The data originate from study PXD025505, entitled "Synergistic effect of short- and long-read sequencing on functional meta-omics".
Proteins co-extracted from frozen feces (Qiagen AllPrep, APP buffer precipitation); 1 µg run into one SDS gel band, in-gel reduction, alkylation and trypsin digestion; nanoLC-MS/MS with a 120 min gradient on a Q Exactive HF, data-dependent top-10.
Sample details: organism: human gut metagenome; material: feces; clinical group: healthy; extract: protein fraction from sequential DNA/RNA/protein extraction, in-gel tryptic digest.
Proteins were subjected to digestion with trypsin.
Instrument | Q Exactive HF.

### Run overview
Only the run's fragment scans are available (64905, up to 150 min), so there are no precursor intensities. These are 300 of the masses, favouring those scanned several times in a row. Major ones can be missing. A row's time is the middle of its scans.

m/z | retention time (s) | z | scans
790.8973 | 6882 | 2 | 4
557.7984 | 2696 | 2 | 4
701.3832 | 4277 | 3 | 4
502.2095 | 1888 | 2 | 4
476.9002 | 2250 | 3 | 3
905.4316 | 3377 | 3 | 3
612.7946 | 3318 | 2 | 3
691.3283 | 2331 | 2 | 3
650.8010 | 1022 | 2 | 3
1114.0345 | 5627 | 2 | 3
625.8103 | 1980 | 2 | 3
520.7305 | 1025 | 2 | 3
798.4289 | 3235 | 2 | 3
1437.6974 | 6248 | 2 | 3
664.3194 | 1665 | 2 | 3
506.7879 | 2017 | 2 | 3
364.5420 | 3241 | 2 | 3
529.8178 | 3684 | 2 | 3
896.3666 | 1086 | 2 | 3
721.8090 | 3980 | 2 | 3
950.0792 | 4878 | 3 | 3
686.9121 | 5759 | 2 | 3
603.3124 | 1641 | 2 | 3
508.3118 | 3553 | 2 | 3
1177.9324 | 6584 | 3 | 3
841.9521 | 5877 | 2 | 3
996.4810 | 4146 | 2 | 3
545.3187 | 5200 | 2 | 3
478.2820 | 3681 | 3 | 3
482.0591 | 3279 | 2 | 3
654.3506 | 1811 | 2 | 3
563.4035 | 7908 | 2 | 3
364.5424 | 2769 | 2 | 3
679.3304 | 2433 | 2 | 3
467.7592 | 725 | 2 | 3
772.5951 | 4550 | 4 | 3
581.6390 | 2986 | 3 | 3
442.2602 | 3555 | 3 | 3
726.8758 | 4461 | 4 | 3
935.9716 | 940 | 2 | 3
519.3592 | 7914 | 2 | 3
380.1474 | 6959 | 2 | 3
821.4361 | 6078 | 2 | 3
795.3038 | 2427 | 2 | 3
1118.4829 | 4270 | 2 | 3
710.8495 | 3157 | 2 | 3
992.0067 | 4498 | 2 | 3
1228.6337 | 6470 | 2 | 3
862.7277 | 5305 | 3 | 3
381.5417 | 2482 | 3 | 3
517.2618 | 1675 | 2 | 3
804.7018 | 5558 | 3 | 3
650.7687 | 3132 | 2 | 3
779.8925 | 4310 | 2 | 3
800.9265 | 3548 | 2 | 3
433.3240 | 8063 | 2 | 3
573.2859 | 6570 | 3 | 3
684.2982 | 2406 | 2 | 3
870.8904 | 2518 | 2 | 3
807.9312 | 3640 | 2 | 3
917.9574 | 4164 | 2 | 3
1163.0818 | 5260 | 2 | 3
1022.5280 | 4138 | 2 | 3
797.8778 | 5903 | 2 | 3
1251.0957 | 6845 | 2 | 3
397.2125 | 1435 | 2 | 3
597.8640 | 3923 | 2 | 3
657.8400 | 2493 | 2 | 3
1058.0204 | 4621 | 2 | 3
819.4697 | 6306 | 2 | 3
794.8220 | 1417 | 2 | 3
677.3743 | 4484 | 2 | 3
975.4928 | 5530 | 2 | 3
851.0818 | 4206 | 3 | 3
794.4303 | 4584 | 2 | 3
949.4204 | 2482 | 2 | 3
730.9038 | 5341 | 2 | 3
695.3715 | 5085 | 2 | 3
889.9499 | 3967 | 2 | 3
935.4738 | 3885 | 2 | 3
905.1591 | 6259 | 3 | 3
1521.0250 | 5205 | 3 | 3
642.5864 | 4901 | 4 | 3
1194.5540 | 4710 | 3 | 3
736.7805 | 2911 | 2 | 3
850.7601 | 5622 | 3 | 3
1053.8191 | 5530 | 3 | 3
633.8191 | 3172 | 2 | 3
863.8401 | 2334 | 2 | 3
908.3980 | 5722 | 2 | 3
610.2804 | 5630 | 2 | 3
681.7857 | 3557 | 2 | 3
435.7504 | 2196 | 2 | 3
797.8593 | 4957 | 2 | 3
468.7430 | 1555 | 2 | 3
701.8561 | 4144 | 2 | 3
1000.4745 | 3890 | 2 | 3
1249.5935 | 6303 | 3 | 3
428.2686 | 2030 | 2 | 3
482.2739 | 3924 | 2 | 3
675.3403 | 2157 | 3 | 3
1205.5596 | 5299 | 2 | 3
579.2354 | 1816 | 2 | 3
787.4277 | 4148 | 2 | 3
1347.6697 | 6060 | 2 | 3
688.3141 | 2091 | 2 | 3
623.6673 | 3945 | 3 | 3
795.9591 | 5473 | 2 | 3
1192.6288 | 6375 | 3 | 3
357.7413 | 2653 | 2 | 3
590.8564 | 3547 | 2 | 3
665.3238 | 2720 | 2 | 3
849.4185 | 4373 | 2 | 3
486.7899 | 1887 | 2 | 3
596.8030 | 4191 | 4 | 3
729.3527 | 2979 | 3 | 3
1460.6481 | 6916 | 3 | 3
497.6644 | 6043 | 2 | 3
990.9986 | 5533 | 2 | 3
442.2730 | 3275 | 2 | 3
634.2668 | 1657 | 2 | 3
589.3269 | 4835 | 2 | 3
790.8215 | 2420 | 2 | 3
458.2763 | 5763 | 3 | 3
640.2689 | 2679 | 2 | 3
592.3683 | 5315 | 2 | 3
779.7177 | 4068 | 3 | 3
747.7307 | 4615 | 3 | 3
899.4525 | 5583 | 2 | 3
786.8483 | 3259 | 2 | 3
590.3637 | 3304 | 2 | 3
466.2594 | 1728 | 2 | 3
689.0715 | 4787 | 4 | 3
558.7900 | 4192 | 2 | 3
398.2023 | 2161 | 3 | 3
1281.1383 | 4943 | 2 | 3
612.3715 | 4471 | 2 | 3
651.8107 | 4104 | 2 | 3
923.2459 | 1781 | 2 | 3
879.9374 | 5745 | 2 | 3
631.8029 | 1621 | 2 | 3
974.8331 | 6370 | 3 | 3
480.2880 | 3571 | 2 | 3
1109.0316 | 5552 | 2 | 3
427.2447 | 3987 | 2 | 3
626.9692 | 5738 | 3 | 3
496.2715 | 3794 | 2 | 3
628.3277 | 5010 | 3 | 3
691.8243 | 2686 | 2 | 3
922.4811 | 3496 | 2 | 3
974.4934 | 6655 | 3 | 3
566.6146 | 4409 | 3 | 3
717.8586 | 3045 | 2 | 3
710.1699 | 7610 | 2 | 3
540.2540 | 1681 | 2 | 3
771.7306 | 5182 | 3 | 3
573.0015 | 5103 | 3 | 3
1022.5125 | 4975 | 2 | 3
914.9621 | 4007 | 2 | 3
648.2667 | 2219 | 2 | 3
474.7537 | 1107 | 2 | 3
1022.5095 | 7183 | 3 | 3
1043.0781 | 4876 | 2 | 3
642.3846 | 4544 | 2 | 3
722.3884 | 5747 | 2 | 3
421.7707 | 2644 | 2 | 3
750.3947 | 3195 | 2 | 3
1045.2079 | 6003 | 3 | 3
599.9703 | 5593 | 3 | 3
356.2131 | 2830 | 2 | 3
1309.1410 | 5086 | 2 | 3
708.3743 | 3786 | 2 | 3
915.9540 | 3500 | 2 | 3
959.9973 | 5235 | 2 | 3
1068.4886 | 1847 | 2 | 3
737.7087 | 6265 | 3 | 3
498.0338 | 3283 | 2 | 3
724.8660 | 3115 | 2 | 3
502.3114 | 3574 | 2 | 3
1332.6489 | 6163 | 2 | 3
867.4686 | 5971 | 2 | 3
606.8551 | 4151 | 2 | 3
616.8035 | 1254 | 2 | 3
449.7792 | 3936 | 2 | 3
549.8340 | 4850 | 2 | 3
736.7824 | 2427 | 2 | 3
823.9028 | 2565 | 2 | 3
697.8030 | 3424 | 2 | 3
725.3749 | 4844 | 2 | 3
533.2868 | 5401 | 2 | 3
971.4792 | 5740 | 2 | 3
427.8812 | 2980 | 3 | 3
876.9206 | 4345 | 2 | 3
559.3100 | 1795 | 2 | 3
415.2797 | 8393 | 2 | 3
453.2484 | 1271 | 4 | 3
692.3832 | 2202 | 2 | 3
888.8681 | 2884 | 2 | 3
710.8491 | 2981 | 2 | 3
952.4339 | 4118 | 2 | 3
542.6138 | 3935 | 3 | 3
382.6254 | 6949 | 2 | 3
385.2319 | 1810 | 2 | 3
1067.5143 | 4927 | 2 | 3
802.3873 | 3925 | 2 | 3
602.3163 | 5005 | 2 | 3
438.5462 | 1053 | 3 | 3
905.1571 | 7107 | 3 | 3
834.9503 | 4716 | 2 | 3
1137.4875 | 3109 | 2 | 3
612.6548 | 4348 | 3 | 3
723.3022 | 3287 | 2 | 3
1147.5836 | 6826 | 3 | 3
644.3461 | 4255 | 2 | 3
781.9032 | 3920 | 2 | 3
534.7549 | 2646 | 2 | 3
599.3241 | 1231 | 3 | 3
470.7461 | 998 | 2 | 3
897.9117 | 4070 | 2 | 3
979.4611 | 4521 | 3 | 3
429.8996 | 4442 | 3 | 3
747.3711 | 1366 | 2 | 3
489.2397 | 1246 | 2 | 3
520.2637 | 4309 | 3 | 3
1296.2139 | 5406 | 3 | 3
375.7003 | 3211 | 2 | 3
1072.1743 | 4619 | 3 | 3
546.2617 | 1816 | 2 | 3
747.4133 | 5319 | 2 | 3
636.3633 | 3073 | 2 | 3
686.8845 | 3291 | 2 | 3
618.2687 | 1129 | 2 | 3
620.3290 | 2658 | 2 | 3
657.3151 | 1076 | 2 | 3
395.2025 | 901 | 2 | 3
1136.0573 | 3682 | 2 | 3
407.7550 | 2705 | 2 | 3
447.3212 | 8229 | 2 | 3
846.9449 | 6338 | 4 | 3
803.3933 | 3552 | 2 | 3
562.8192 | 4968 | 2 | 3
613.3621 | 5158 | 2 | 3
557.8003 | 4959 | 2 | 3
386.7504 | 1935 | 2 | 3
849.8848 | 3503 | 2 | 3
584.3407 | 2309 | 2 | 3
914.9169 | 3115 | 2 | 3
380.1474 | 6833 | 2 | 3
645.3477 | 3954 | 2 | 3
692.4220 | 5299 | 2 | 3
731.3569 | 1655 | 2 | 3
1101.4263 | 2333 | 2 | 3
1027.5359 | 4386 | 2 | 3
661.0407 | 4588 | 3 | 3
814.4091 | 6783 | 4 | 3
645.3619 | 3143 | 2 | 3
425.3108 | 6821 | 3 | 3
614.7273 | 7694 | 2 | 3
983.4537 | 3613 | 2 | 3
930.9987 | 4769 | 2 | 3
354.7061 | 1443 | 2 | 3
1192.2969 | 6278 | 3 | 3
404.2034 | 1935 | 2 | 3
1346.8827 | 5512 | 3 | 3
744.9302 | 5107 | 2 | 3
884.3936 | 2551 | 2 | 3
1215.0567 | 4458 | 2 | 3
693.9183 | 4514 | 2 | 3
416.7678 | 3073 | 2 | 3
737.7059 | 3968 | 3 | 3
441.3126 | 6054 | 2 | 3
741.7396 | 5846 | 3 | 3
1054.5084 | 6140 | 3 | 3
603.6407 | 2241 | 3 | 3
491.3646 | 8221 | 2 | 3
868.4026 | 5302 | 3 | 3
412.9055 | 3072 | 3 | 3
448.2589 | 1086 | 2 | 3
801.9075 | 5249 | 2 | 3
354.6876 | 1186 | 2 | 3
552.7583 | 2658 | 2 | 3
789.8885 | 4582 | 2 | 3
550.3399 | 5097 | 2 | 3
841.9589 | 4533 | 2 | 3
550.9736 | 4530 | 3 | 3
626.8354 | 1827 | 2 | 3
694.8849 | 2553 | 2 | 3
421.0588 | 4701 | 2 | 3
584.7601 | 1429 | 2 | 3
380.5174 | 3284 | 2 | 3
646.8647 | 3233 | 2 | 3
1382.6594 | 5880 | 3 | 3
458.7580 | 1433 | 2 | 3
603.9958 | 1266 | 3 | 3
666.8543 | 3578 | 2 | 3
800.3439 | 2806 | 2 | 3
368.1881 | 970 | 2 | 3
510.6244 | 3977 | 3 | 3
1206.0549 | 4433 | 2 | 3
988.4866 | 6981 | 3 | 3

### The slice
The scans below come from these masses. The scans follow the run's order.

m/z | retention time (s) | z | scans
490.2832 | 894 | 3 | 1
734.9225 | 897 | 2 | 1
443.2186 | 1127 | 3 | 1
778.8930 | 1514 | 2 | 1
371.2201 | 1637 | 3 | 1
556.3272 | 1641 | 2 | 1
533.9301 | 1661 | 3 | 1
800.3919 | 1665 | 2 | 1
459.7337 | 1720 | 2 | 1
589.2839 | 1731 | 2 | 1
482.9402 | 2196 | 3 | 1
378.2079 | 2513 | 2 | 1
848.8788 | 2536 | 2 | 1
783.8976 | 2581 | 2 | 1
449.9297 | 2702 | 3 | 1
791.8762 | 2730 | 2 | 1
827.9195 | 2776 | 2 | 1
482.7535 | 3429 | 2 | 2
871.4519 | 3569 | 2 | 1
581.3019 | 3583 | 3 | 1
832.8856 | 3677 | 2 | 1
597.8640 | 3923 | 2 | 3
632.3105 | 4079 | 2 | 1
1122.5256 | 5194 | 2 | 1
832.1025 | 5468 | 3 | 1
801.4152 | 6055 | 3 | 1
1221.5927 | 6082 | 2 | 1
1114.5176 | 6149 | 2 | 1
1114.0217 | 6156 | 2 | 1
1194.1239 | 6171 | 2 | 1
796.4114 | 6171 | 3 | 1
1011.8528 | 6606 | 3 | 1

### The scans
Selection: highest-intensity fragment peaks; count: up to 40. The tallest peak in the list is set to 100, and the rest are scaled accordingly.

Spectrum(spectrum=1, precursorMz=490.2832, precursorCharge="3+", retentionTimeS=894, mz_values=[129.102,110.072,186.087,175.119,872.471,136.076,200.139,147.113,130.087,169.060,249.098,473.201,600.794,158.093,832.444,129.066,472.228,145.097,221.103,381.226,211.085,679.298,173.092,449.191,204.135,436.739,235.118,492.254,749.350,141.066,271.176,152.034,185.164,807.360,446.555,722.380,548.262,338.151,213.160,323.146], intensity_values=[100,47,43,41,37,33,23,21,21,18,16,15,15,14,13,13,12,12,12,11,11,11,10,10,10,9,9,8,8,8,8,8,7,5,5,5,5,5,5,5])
Annotated peaks:
y1-H2O: 129.102
Imm-H: 110.072
b2: 186.087
y8: 872.471
y1: 147.113
y1-NH3: 130.087
b2-NH3: 169.060
a2: 158.093
y3: 381.226
y8++: 436.739
int. PGTVH: 492.254
Rank 1: GQVLAKPGTVHPHK - 0.90

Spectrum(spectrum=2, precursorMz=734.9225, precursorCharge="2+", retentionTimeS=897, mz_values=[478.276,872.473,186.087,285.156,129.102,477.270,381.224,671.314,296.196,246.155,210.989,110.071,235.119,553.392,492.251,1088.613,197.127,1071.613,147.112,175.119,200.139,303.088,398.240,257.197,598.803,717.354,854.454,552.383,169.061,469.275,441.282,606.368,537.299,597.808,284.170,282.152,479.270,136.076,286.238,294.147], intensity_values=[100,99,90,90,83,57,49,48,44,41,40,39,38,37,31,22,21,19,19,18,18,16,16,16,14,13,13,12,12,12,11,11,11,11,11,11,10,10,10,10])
Same neutral mass as scan 1, at another charge and at about the same time. The peaks in common include scan 1's b2, y1, y3 and y8.
Annotated peaks:
y8: 872.473
b2: 186.087
b3: 285.156
y1-H2O: 129.102
y3: 381.224
Imm-H: 110.071
b11: 1088.613
y10: 1071.613
y1: 147.112
b4: 398.240
y8-H2O: 854.454
b2-NH3: 169.061
b5: 469.275
a5: 441.282
y2: 284.170
Rank 1: GQVLAKPGTVHPHK - 0.99

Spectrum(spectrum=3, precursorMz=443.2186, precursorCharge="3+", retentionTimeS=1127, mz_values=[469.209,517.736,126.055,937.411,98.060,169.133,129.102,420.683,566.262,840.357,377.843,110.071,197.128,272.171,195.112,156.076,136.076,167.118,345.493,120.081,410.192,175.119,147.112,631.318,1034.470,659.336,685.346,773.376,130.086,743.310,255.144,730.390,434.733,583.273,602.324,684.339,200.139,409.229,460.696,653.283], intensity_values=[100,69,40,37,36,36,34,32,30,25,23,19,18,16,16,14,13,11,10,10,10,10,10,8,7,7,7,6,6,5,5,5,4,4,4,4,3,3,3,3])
Annotated peaks:
y7++: 469.209
y8++: 517.736
y7: 937.411
a2: 169.133
y6++: 420.683
y9++: 566.262
y6: 840.357
y9+++: 377.843
Imm-H: 110.071
b2: 197.128
y2: 272.171
int. PP: 195.112
int. PP-CO: 167.118
y8+++: 345.493
y10+++: 410.192
y1: 175.119
y8: 1034.470
y5: 743.310
y2-NH3: 255.144
y4: 583.273
y3: 409.229
y7-NH3++: 460.696
Rank 1: VPPPPPC(+57.02)C(+71.04)HPR - 0.90

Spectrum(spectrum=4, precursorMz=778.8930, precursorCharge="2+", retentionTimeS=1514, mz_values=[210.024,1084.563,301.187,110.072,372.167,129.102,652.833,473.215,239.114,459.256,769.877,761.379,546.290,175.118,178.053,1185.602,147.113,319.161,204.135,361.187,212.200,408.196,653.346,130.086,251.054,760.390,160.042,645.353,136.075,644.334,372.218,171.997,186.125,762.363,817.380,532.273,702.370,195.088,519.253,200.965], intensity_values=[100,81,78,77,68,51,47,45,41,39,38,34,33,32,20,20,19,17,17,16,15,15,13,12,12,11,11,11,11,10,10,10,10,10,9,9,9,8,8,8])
Annotated peaks:
y12: 1084.563
Imm-H: 110.072
b3: 372.167
y1-H2O: 129.102
y14-H2O++: 652.833
b4: 473.215
int. HT: 239.114
y5: 459.256
precursor-H2O++: 769.877
y6: 546.290
y13: 1185.602
y1: 147.113
y2: 204.135
y1-NH3: 130.086
y7: 645.353
Imm-Y: 136.075
y2-H2O: 186.125
Rank 1: YAHTPVADGVSPSAGK - 0.99

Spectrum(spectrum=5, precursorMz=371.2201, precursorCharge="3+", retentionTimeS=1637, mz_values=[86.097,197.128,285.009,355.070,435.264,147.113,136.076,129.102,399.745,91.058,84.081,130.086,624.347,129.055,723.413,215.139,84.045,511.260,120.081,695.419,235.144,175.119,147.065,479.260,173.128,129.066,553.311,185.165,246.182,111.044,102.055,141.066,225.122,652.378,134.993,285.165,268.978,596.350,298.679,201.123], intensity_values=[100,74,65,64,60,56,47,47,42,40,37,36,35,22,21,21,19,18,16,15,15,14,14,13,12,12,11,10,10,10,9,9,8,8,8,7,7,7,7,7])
Annotated peaks:
Imm-L/I: 86.097
y8++: 435.264
y1: 147.113
y1-H2O: 129.102
y7++: 399.745
Imm-K-NH3: 84.081
y1-NH3: 130.086
b6: 624.347
a2: 215.139
Imm-E-H2O: 84.045
y2: 246.182
a1: 102.055
b2-H2O: 225.122
int. AGR: 285.165
a6: 596.350
Rank 1: ELAGRPELVK - 0.99

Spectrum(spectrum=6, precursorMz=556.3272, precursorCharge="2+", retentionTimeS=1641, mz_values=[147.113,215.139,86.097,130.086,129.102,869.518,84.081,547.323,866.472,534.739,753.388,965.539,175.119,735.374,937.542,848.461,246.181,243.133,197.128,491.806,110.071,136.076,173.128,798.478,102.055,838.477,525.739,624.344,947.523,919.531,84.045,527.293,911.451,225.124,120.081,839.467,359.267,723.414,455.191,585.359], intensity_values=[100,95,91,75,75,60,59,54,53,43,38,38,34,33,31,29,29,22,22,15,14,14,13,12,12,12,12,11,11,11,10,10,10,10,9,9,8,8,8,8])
The same neutral mass as scan 5, in a different charge state and at about the same time. The peaks in common include scan 5's b6, y1 and y2.
Annotated peaks:
y1: 147.113
a2: 215.139
Imm-L/I: 86.097
y1-NH3: 130.086
y1-H2O: 129.102
y8: 869.518
Imm-K-NH3: 84.081
precursor-H2O++: 547.323
b8: 866.472
b7: 753.388
b9: 965.539
b7-H2O: 735.374
a9: 937.542
b8-H2O: 848.461
y2: 246.181
b2: 243.133
y9++: 491.806
y7: 798.478
a1: 102.055
a8: 838.477
b6: 624.344
b9-H2O: 947.523
Imm-E-H2O: 84.045
b5: 527.293
b2-H2O: 225.124
y3: 359.267
y5: 585.359
Rank 1: ELAGRPELVK - 0.99

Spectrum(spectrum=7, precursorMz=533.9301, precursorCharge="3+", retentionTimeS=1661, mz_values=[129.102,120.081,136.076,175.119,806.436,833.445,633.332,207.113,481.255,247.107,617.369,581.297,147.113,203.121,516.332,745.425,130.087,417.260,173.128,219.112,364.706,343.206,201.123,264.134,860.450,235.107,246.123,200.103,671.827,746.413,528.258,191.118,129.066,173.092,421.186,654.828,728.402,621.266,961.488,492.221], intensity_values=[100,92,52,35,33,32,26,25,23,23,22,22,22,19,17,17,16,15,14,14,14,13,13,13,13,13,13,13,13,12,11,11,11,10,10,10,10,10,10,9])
Annotated peaks:
Imm-F: 120.081
Imm-Y: 136.076
y1: 175.119
y8++: 481.255
y5: 617.369
y10++: 581.297
y4: 516.332
y6: 745.425
y3: 417.260
int. TV-CO: 173.128
int. FA: 219.112
y6-NH3++: 364.706
int. TV: 201.123
a2: 264.134
y7: 860.450
precursor-NH3+++: 528.258
int. FA-CO: 191.118
b3-H2O: 421.186
y11++: 654.828
y6-NH3: 728.402
b5-H2O: 621.266
y8: 961.488
b4-H2O: 492.221
Rank 1: QYFAETDQTVNKR - 0.99

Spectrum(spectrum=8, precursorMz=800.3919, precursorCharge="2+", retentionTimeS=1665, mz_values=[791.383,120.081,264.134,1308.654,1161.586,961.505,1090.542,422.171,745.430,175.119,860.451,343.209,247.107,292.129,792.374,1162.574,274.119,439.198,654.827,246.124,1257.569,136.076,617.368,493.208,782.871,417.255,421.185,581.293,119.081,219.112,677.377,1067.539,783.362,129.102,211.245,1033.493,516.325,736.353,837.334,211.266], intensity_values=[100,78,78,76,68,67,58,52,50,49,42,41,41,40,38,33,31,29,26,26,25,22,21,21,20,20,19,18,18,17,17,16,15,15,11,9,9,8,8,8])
The same neutral mass as scan 7, in a different charge state and at about the same time. Recurring here: that scan's y3, y4, y5, y6, y7, y8, y10++ and y11++.
Annotated peaks:
precursor-H2O++: 791.383
Imm-F: 120.081
a2: 264.134
y11: 1308.654
y10: 1161.586
y8: 961.505
y9: 1090.542
b3-NH3: 422.171
y6: 745.430
y1: 175.119
y7: 860.451
b2: 292.129
b2-H2O: 274.119
b3: 439.198
y11++: 654.827
Imm-Y: 136.076
y5: 617.368
b4-NH3: 493.208
y3: 417.255
b3-H2O: 421.185
y10++: 581.293
int. FA: 219.112
y4: 516.325
y12++: 736.353
b7-H2O: 837.334
Rank 1: QYFAETDQTVNKR - 0.99

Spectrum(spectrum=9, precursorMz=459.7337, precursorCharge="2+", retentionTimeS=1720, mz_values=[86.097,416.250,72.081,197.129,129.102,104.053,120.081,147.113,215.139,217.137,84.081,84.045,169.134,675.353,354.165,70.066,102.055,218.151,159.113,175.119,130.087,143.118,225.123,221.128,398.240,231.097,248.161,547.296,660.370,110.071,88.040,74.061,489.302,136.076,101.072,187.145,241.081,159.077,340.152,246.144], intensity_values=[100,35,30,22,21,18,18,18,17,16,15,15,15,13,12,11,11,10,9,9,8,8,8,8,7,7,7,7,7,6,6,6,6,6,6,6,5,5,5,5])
Annotated peaks:
Imm-L/I: 86.097
y4: 416.250
y1-H2O: 129.102
Imm-M: 104.053
y1: 147.113
Imm-K-NH3: 84.081
Imm-E-H2O: 84.045
b3-H2O: 354.165
Imm-P: 70.066
a1: 102.055
y2: 218.151
y1-NH3: 130.087
y4-H2O: 398.240
a2: 231.097
y5: 547.296
y6: 660.370
Imm-T: 74.061
b2-H2O: 241.081
Rank 1: EELMPTAK - 0.99

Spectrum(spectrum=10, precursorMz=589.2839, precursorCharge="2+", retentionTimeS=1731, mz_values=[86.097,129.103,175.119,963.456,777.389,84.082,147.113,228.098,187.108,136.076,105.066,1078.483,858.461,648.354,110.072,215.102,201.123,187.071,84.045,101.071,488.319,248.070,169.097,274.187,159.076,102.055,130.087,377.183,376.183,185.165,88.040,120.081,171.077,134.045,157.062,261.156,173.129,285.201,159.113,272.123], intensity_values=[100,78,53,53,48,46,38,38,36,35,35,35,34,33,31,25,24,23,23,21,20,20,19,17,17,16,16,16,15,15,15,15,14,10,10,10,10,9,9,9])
Annotated peaks:
Imm-L/I: 86.097
y1: 175.119
y8: 963.456
y6: 777.389
a2: 187.108
y9: 1078.483
y5: 648.354
b2: 215.102
Imm-E-H2O: 84.045
y4: 488.319
y2: 274.187
Imm-E: 102.055
Imm-D: 88.040
b3: 272.123
Rank 1: VDGEEC(+57.02)TIVR - 0.90

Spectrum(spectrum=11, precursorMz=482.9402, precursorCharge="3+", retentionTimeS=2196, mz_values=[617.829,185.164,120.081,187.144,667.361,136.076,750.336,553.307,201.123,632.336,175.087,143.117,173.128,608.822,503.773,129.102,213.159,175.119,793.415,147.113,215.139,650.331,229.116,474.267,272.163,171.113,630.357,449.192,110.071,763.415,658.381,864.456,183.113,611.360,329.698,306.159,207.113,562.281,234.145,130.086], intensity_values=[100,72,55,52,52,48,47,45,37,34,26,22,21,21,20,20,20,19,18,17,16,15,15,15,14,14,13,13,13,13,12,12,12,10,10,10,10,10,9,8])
Annotated peaks:
y10++: 617.829
a2: 185.164
y11++: 667.361
Imm-Y: 136.076
y9++: 553.307
int. TV: 201.123
int. TV-CO: 173.128
y10-H2O++: 608.822
y8++: 503.773
b2: 213.159
y1: 175.119
int. VE: 229.116
int. TV-H2O: 183.113
y5-NH3: 611.360
Rank 1: IVEVNTYTVRPR - 0.90

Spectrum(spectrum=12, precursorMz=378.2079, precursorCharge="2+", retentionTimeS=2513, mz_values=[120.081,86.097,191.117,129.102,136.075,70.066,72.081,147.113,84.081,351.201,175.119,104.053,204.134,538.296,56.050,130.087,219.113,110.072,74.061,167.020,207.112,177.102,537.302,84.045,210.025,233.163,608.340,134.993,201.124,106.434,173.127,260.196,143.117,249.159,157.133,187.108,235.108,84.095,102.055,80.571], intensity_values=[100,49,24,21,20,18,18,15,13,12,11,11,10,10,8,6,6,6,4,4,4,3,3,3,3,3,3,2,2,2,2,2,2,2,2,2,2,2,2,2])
Annotated peaks:
Imm-F: 120.081
a2: 191.117
y1-H2O: 129.102
Imm-V: 72.081
y1: 147.113
Imm-K-NH3: 84.081
y3: 351.201
y2: 204.134
y1-NH3: 130.087
b2: 219.113
int. SF-CO: 207.112
y5: 537.302
y6: 608.340
y2-NH3: 187.108
int. SF: 235.108
Rank 1: FAVSFGK - 0.80

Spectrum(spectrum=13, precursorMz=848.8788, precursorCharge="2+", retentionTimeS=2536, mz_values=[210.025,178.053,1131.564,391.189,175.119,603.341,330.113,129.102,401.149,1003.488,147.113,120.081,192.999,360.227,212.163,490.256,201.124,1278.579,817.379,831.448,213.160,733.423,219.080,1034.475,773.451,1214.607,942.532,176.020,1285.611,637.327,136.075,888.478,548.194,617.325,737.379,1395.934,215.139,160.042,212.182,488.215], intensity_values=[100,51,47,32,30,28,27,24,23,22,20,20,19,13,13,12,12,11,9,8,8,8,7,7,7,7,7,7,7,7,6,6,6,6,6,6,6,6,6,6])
Annotated peaks:
y11: 1131.564
y3: 391.189
y1: 175.119
y5: 603.341
b3-H2O: 330.113
b4-H2O: 401.149
y9: 1003.488
y4: 490.256
y12: 1278.579
y7: 773.451
y8: 888.478
b5-H2O: 548.194
Rank 1: EAM(+15.99)AM(+15.99)GADDAVLVTDR - 0.99

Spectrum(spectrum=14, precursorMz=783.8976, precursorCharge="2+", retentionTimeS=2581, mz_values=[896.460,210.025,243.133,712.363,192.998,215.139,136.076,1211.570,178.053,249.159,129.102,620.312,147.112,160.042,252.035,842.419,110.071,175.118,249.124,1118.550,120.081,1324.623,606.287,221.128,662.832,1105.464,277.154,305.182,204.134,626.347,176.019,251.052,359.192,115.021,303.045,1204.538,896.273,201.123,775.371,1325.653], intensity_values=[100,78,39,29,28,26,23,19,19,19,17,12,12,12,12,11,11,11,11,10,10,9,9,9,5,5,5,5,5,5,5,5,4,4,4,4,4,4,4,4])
Annotated peaks:
b2: 243.133
y6: 712.363
a2: 215.139
Imm-Y: 136.076
y11: 1211.570
y1-H2O: 129.102
y1: 147.112
Imm-H: 110.071
Imm-F: 120.081
y11++: 606.287
y12++: 662.832
y3: 305.182
y2: 204.134
precursor-NH3++: 775.371
Rank 1: LEISSTSHPFYTGK - 0.90

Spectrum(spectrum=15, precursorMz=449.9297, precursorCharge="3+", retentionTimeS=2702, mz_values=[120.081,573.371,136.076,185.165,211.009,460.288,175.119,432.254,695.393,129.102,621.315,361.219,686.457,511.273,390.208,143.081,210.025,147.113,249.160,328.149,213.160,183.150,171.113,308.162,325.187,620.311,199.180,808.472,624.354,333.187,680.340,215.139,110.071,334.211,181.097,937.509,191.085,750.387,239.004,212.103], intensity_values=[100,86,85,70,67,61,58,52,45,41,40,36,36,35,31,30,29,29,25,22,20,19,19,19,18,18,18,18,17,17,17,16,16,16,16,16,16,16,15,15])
Annotated peaks:
a2: 185.165
y1: 175.119
y6: 695.393
y4: 511.273
int. PTE: 328.149
b2: 213.160
y7: 808.472
y5: 624.354
Imm-H: 110.071
y8: 937.509
Rank 1: LVPTEIALAQHR - 0.99

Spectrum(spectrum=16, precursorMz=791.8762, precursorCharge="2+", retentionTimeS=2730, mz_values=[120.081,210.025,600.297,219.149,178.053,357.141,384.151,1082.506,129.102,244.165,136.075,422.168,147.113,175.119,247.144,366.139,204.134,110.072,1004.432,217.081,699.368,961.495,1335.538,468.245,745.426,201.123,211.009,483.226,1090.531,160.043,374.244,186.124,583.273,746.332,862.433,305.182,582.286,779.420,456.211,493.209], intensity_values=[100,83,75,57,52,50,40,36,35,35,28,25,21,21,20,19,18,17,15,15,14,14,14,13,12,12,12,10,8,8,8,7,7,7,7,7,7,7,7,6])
Relative to scan 7, the neutral mass is about 17.03 Da lighter. The peaks in common include that scan's y1, y6 and y8.
Annotated peaks:
Imm-F: 120.081
Imm-Y: 136.075
b3: 422.168
y1: 175.119
y8: 961.495
y6: 745.426
y9: 1090.531
b4: 493.209
Rank 1: (-17.03)-QYFAETDQTVNKR - 0.90

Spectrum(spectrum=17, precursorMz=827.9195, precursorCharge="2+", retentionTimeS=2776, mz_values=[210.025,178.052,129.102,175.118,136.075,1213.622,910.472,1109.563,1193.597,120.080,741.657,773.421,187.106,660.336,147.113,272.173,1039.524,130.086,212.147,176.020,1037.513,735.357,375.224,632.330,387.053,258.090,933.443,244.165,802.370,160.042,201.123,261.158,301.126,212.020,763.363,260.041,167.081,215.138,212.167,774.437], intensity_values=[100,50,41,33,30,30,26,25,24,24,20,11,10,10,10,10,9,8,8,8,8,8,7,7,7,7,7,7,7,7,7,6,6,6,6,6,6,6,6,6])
Annotated peaks:
y1: 175.118
y8: 910.472
y10: 1109.563
y7: 773.421
b2: 187.106
y6: 660.336
Rank 1: SVMEVAQHIGNNTVR - 0.90

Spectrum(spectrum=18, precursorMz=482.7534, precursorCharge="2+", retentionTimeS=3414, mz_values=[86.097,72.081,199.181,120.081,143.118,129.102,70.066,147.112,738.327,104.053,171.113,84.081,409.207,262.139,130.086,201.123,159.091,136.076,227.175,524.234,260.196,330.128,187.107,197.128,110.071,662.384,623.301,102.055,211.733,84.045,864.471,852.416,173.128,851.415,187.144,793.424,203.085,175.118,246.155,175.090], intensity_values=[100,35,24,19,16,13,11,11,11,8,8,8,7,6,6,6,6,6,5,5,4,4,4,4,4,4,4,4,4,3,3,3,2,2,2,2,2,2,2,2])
Annotated peaks:
Imm-L/I: 86.097
Imm-V: 72.081
a2: 199.181
Imm-F: 120.081
y1-H2O: 129.102
y1: 147.112
y6: 738.327
Imm-K-NH3: 84.081
y3: 409.207
y2: 262.139
y1-NH3: 130.086
b2: 227.175
y4: 524.234
int. DVD: 330.128
y5: 623.301
y7: 851.415
Rank 1: LLDVDFDK - 0.99

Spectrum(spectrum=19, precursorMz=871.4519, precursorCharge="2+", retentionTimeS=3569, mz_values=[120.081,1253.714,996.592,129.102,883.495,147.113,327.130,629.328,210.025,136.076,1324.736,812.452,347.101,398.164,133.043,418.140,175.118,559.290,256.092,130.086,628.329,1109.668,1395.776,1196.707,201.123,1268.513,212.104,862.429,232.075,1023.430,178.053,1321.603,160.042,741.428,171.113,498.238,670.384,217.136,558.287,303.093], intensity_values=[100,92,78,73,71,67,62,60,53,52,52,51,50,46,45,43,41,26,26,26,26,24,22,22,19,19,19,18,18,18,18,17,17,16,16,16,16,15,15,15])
Annotated peaks:
y13: 1253.714
y10: 996.592
y1-H2O: 129.102
y9: 883.495
y1: 147.113
y14: 1324.736
y8: 812.452
b3: 347.101
Imm-C(cam): 133.043
b4: 418.140
y1-NH3: 130.086
y11: 1109.668
y15: 1395.776
y12: 1196.707
int. SL: 201.123
precursor-H2O++: 862.429
int. AC(+57.02): 232.075
y7: 741.428
y6: 670.384
Rank 1: DAC(+57.02)AAGSLLAAAHTATIK - 0.99

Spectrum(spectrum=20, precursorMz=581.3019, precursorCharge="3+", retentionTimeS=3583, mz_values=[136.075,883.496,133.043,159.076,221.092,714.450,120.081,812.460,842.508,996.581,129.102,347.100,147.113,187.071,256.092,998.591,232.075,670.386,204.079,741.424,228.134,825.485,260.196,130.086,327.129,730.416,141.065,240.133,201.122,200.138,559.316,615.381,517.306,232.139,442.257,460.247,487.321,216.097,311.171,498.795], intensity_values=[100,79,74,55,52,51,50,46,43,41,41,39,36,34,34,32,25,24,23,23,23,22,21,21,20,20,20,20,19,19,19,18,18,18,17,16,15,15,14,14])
The same neutral mass as scan 19, at another charge and at about the same time. The peaks in common include scan 19's b3, y1, y6, y7, y8, y9 and y10.
Annotated peaks:
y9: 883.496
Imm-C(cam): 133.043
a2: 159.076
y8: 812.460
y10: 996.581
y1-H2O: 129.102
b3: 347.100
y1: 147.113
b2: 187.071
y6: 670.386
y7: 741.424
y2: 260.196
y1-NH3: 130.086
int. AGS: 216.097
y10++: 498.795
Rank 1: DAC(+57.02)AAGSLLAAAHTATIK - 0.99

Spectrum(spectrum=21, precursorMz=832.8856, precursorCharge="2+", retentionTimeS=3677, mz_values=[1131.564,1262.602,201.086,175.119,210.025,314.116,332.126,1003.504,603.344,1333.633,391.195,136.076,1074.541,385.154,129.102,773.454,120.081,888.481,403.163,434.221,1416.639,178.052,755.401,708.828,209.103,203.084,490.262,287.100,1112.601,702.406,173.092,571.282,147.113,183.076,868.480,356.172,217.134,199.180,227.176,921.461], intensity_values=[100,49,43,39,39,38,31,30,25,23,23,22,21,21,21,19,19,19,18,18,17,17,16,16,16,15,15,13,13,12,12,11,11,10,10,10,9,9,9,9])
Compared with scan 13, this peptide measures about 31.99 Da lighter. Recurring here: scan 13's y1, y3, y4, y5, y7, y8, y9 and y11.
Annotated peaks:
y11: 1131.564
y12: 1262.602
b2: 201.086
y1: 175.119
b3-H2O: 314.116
b3: 332.126
y9: 1003.504
y5: 603.344
y13: 1333.633
y3: 391.195
y10: 1074.541
b4-H2O: 385.154
y7: 773.454
y8: 888.481
b4: 403.163
int. AM: 203.084
y4: 490.262
y6: 702.406
a2: 173.092
b2-H2O: 183.076
Rank 1: EAMAMGADDAVLVTDR - 0.99

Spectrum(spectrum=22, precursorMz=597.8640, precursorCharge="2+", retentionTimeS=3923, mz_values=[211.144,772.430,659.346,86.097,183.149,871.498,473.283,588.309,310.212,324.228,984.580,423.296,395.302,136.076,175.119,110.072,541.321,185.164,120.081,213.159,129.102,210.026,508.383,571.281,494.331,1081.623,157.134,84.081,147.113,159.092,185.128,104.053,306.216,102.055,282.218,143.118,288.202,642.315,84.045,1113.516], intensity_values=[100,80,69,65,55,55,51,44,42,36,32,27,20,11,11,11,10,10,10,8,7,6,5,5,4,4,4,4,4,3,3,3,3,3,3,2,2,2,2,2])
Annotated peaks:
b2: 211.144
y6: 772.430
Imm-L/I: 86.097
a2: 183.149
b3: 310.212
y8: 984.580
b4: 423.296
a4: 395.302
y1: 175.119
y9++: 541.321
int. VI-CO: 185.164
int. VI: 213.159
Imm-M: 104.053
a3: 282.218
y2: 288.202
Rank 1: LPVIPME(+14.02)ILR - 0.80

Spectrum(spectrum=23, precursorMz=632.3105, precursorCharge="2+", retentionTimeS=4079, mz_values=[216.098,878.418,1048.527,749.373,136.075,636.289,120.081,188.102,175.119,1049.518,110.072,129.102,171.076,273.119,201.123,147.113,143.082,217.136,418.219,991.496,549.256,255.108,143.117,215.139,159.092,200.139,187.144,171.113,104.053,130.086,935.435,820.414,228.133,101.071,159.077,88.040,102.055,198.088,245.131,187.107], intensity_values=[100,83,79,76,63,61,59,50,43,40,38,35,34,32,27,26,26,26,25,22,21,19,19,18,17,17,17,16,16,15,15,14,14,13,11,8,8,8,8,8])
Annotated peaks:
b2: 216.098
y7: 878.418
y9: 1048.527
y6: 749.373
y5: 636.289
a2: 188.102
y1: 175.119
b3: 273.119
int. LS: 201.123
y3: 418.219
y8: 991.496
y4: 549.256
b3-H2O: 255.108
int. GL-CO: 143.117
Imm-W: 159.092
int. GL: 171.113
Imm-M: 104.053
int. TG: 159.077
Imm-E: 102.055
b2-H2O: 198.088
Rank 1: NTGLELSMGWR - 0.99

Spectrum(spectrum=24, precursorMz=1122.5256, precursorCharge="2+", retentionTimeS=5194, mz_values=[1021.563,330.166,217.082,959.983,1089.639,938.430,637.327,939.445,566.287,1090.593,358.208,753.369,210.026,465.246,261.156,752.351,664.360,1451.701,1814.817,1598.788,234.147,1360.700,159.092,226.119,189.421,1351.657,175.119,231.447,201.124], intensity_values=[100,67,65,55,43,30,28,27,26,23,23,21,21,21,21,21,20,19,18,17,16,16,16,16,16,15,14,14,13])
Annotated peaks:
b3: 330.166
b2: 217.082
y8: 938.430
y6: 637.327
y5: 566.287
y4: 465.246
y2: 261.156
y7: 752.351
Imm-W: 159.092
Rank 1: SELVDTM(+15.99)VNDALWDATGFNK selected as M+2 - 0.90

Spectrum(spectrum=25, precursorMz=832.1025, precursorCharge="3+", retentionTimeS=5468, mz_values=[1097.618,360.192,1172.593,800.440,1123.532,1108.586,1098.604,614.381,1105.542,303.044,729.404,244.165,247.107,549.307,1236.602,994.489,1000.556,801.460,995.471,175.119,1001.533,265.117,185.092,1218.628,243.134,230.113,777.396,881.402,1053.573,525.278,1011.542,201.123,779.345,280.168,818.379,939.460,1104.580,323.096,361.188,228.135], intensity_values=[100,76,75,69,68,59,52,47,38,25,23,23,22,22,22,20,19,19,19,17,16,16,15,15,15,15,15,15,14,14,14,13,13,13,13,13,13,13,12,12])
Annotated peaks:
y11: 1097.618
y8: 800.440
b10: 1123.532
y6: 614.381
y7: 729.404
y11++: 549.307
b11: 1236.602
b9: 994.489
y10: 1000.556
b8: 881.402
Rank 1: EGILEAHMLEIC(+57.02)PSIADGPISIK selected as M+1 - 0.90

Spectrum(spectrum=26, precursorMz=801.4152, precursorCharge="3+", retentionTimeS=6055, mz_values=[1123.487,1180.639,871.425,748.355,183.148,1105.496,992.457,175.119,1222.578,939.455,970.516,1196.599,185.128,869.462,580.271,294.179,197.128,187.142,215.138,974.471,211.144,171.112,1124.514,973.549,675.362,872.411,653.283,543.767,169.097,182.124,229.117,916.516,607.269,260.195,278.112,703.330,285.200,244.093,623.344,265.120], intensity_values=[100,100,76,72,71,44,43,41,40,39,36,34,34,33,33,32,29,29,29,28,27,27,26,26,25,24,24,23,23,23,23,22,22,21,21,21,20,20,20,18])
Annotated peaks:
b10: 1123.487
y10: 1180.639
b10-H2O: 1105.496
b9: 992.457
b11: 1222.578
y8: 970.516
y7: 869.462
y2: 294.179
b9-H2O: 974.471
b6: 653.283
Rank 1: EGVETHPEIMVPLTGILYEFK - 0.90

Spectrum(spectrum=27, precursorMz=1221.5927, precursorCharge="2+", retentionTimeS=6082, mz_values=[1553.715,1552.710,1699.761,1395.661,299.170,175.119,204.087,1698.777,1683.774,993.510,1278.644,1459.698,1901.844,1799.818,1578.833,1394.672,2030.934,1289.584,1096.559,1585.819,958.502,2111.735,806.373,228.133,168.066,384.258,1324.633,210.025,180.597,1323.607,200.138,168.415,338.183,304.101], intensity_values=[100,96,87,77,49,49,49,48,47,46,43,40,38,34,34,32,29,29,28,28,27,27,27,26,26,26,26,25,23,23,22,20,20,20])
Annotated peaks:
y13 isotope: 1553.715
y13: 1552.710
b3: 299.170
y1: 175.119
y14: 1683.774
y7: 993.510
y16: 1901.844
y11: 1394.672
y10: 1323.607
y2: 338.183
Rank 1: LANIQSMMGTANTDWQDLIYR selected as M+1 - 0.90

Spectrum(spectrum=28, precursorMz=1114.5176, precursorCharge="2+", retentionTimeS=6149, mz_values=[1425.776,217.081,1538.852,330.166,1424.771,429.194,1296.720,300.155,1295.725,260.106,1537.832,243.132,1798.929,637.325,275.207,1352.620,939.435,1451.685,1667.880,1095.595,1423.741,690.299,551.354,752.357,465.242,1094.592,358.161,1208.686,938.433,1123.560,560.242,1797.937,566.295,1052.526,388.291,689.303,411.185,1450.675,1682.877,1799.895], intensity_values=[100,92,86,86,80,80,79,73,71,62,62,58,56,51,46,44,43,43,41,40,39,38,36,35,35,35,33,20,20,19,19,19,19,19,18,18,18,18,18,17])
Annotated peaks:
b2: 217.081
b3: 330.166
int. DAL: 300.155
y6: 637.325
y12: 1352.620
y8 isotope: 939.435
y13: 1451.685
y7: 752.357
y4: 465.242
y8: 938.433
y5: 566.295
Rank 1: SELVDTMVN(+0.98)DALWDATGFNK selected as M+1 - 0.90

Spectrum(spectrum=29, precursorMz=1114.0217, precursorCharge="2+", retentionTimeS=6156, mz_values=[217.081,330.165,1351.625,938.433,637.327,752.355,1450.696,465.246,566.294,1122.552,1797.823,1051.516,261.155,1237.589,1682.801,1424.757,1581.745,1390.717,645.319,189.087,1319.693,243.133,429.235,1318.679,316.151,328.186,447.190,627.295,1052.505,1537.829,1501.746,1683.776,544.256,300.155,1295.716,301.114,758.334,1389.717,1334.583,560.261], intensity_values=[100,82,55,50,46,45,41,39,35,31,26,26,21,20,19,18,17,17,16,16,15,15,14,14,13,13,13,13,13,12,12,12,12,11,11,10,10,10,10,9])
Annotated peaks:
b2: 217.081
b3: 330.165
y12: 1351.625
y8: 938.433
y6: 637.327
y7: 752.355
y13: 1450.696
y4: 465.246
y5: 566.294
y10: 1122.552
y16: 1797.823
y9: 1051.516
y2: 261.155
y11: 1237.589
y15: 1682.801
y14: 1581.745
b6: 645.319
a2: 189.087
int. EL: 243.133
b4: 429.235
int. VDT: 316.151
int. LVD: 328.186
int. VDTM: 447.190
b6-H2O: 627.295
b5: 544.256
int. DAL: 300.155
int. NDA: 301.114
b7-H2O: 758.334
y12-NH3: 1334.583
Rank 1: SELVDTMVNDALWDATGFNK selected as M+1 - 0.99

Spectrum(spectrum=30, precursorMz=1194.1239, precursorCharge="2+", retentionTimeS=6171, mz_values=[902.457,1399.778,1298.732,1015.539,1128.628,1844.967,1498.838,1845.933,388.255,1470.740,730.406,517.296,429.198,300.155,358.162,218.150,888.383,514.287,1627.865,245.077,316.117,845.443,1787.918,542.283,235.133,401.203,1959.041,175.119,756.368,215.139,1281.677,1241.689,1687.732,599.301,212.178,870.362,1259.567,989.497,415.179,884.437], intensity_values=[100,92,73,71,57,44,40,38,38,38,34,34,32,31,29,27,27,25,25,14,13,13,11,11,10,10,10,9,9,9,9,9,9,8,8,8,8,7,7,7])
Annotated peaks:
y9: 902.457
y14: 1399.778
y13: 1298.732
y10: 1015.539
y11: 1128.628
y18: 1844.967
y15: 1498.838
y4: 388.255
y7: 730.406
y5: 517.296
b4: 429.198
b3: 300.155
int. DEL: 358.162
y2: 218.150
b8: 888.383
a5: 514.287
y16: 1627.865
int. DE: 245.077
y8: 845.443
y17: 1787.918
b5: 542.283
a4: 401.203
b6: 599.301
b8-H2O: 870.362
int. DELG: 415.179
y9-H2O: 884.437
Rank 1: LADELGC(+57.02)EVTGLLLGDNVEGIAK selected as M+1 - 0.99

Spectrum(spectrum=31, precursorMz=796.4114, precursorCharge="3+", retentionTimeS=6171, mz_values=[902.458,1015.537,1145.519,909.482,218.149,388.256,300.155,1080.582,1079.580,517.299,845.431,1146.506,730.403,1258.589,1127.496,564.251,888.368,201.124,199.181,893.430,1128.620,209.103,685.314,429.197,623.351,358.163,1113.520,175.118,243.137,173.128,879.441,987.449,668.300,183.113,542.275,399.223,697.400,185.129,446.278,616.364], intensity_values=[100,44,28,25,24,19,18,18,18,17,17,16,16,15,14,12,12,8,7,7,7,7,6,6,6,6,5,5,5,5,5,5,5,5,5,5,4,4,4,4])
Annotated peaks:
y9: 902.458
y10: 1015.537
b11: 1145.519
y2: 218.149
y4: 388.256
b3: 300.155
y5: 517.299
y8: 845.431
y7: 730.403
b12: 1258.589
b11-H2O: 1127.496
b8: 888.368
y2-NH3: 201.124
y11: 1128.620
b4: 429.197
b9: 987.449
b5: 542.275
int. LLGD: 399.223
b2: 185.129
y6: 616.364
Rank 1: LADELGC(+57.02)EVTGLLLGDNVEGIAK selected as M+1 - 0.99

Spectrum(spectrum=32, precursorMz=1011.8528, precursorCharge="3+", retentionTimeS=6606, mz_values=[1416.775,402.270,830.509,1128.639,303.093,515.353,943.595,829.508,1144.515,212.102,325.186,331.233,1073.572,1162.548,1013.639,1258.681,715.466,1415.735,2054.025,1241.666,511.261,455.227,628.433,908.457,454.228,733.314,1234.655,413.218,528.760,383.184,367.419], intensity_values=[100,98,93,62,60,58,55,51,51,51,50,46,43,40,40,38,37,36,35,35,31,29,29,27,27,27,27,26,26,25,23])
Annotated peaks:
y4: 402.270
y8 isotope: 830.509
y5: 515.353
y8: 829.508
b13-H2O: 1144.515
int. PNL: 325.186
y3: 331.233
b13: 1162.548
y10: 1013.639
y7: 715.466
y6: 628.433
int. PNLE: 454.228
Rank 1: GLSTAVGDEGGFAPNLEGTEDALNSIIAAIK selected as M+3 - 0.85

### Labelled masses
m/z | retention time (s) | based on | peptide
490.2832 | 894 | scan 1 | GQVLAKPGTVHPHK
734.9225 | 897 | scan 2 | GQVLAKPGTVHPHK
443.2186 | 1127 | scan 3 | VPPPPPC(+57.02)C(+71.04)HPR
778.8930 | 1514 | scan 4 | YAHTPVADGVSPSAGK
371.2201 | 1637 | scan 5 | ELAGRPELVK
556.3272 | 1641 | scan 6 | ELAGRPELVK
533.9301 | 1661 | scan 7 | QYFAETDQTVNKR
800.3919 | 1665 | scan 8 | QYFAETDQTVNKR
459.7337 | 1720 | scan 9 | EELMPTAK
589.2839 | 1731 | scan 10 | VDGEEC(+57.02)TIVR
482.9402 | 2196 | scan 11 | IVEVNTYTVRPR
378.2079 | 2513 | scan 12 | FAVSFGK (uncertain)
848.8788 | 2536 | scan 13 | EAM(+15.99)AM(+15.99)GADDAVLVTDR
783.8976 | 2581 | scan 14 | LEISSTSHPFYTGK
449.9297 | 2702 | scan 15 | LVPTEIALAQHR
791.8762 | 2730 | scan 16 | (-17.03)-QYFAETDQTVNKR
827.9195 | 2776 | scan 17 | SVMEVAQHIGNNTVR
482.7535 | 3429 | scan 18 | LLDVDFDK
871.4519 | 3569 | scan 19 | DAC(+57.02)AAGSLLAAAHTATIK
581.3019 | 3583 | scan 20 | DAC(+57.02)AAGSLLAAAHTATIK
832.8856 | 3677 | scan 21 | EAMAMGADDAVLVTDR
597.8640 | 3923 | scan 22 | LPVIPME(+14.02)ILR (uncertain)
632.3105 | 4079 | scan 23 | NTGLELSMGWR
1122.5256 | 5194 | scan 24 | SELVDTM(+15.99)VNDALWDATGFNK selected as M+2
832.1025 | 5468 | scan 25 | EGILEAHMLEIC(+57.02)PSIADGPISIK selected as M+1
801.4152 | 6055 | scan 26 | EGVETHPEIMVPLTGILYEFK
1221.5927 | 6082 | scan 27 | LANIQSMMGTANTDWQDLIYR selected as M+1
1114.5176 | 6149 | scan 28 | SELVDTMVN(+0.98)DALWDATGFNK selected as M+1
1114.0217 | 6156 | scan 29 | SELVDTMVNDALWDATGFNK selected as M+1
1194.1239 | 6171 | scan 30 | LADELGC(+57.02)EVTGLLLGDNVEGIAK selected as M+1
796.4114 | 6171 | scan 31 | LADELGC(+57.02)EVTGLLLGDNVEGIAK selected as M+1
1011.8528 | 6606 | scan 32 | GLSTAVGDEGGFAPNLEGTEDALNSIIAAIK selected as M+3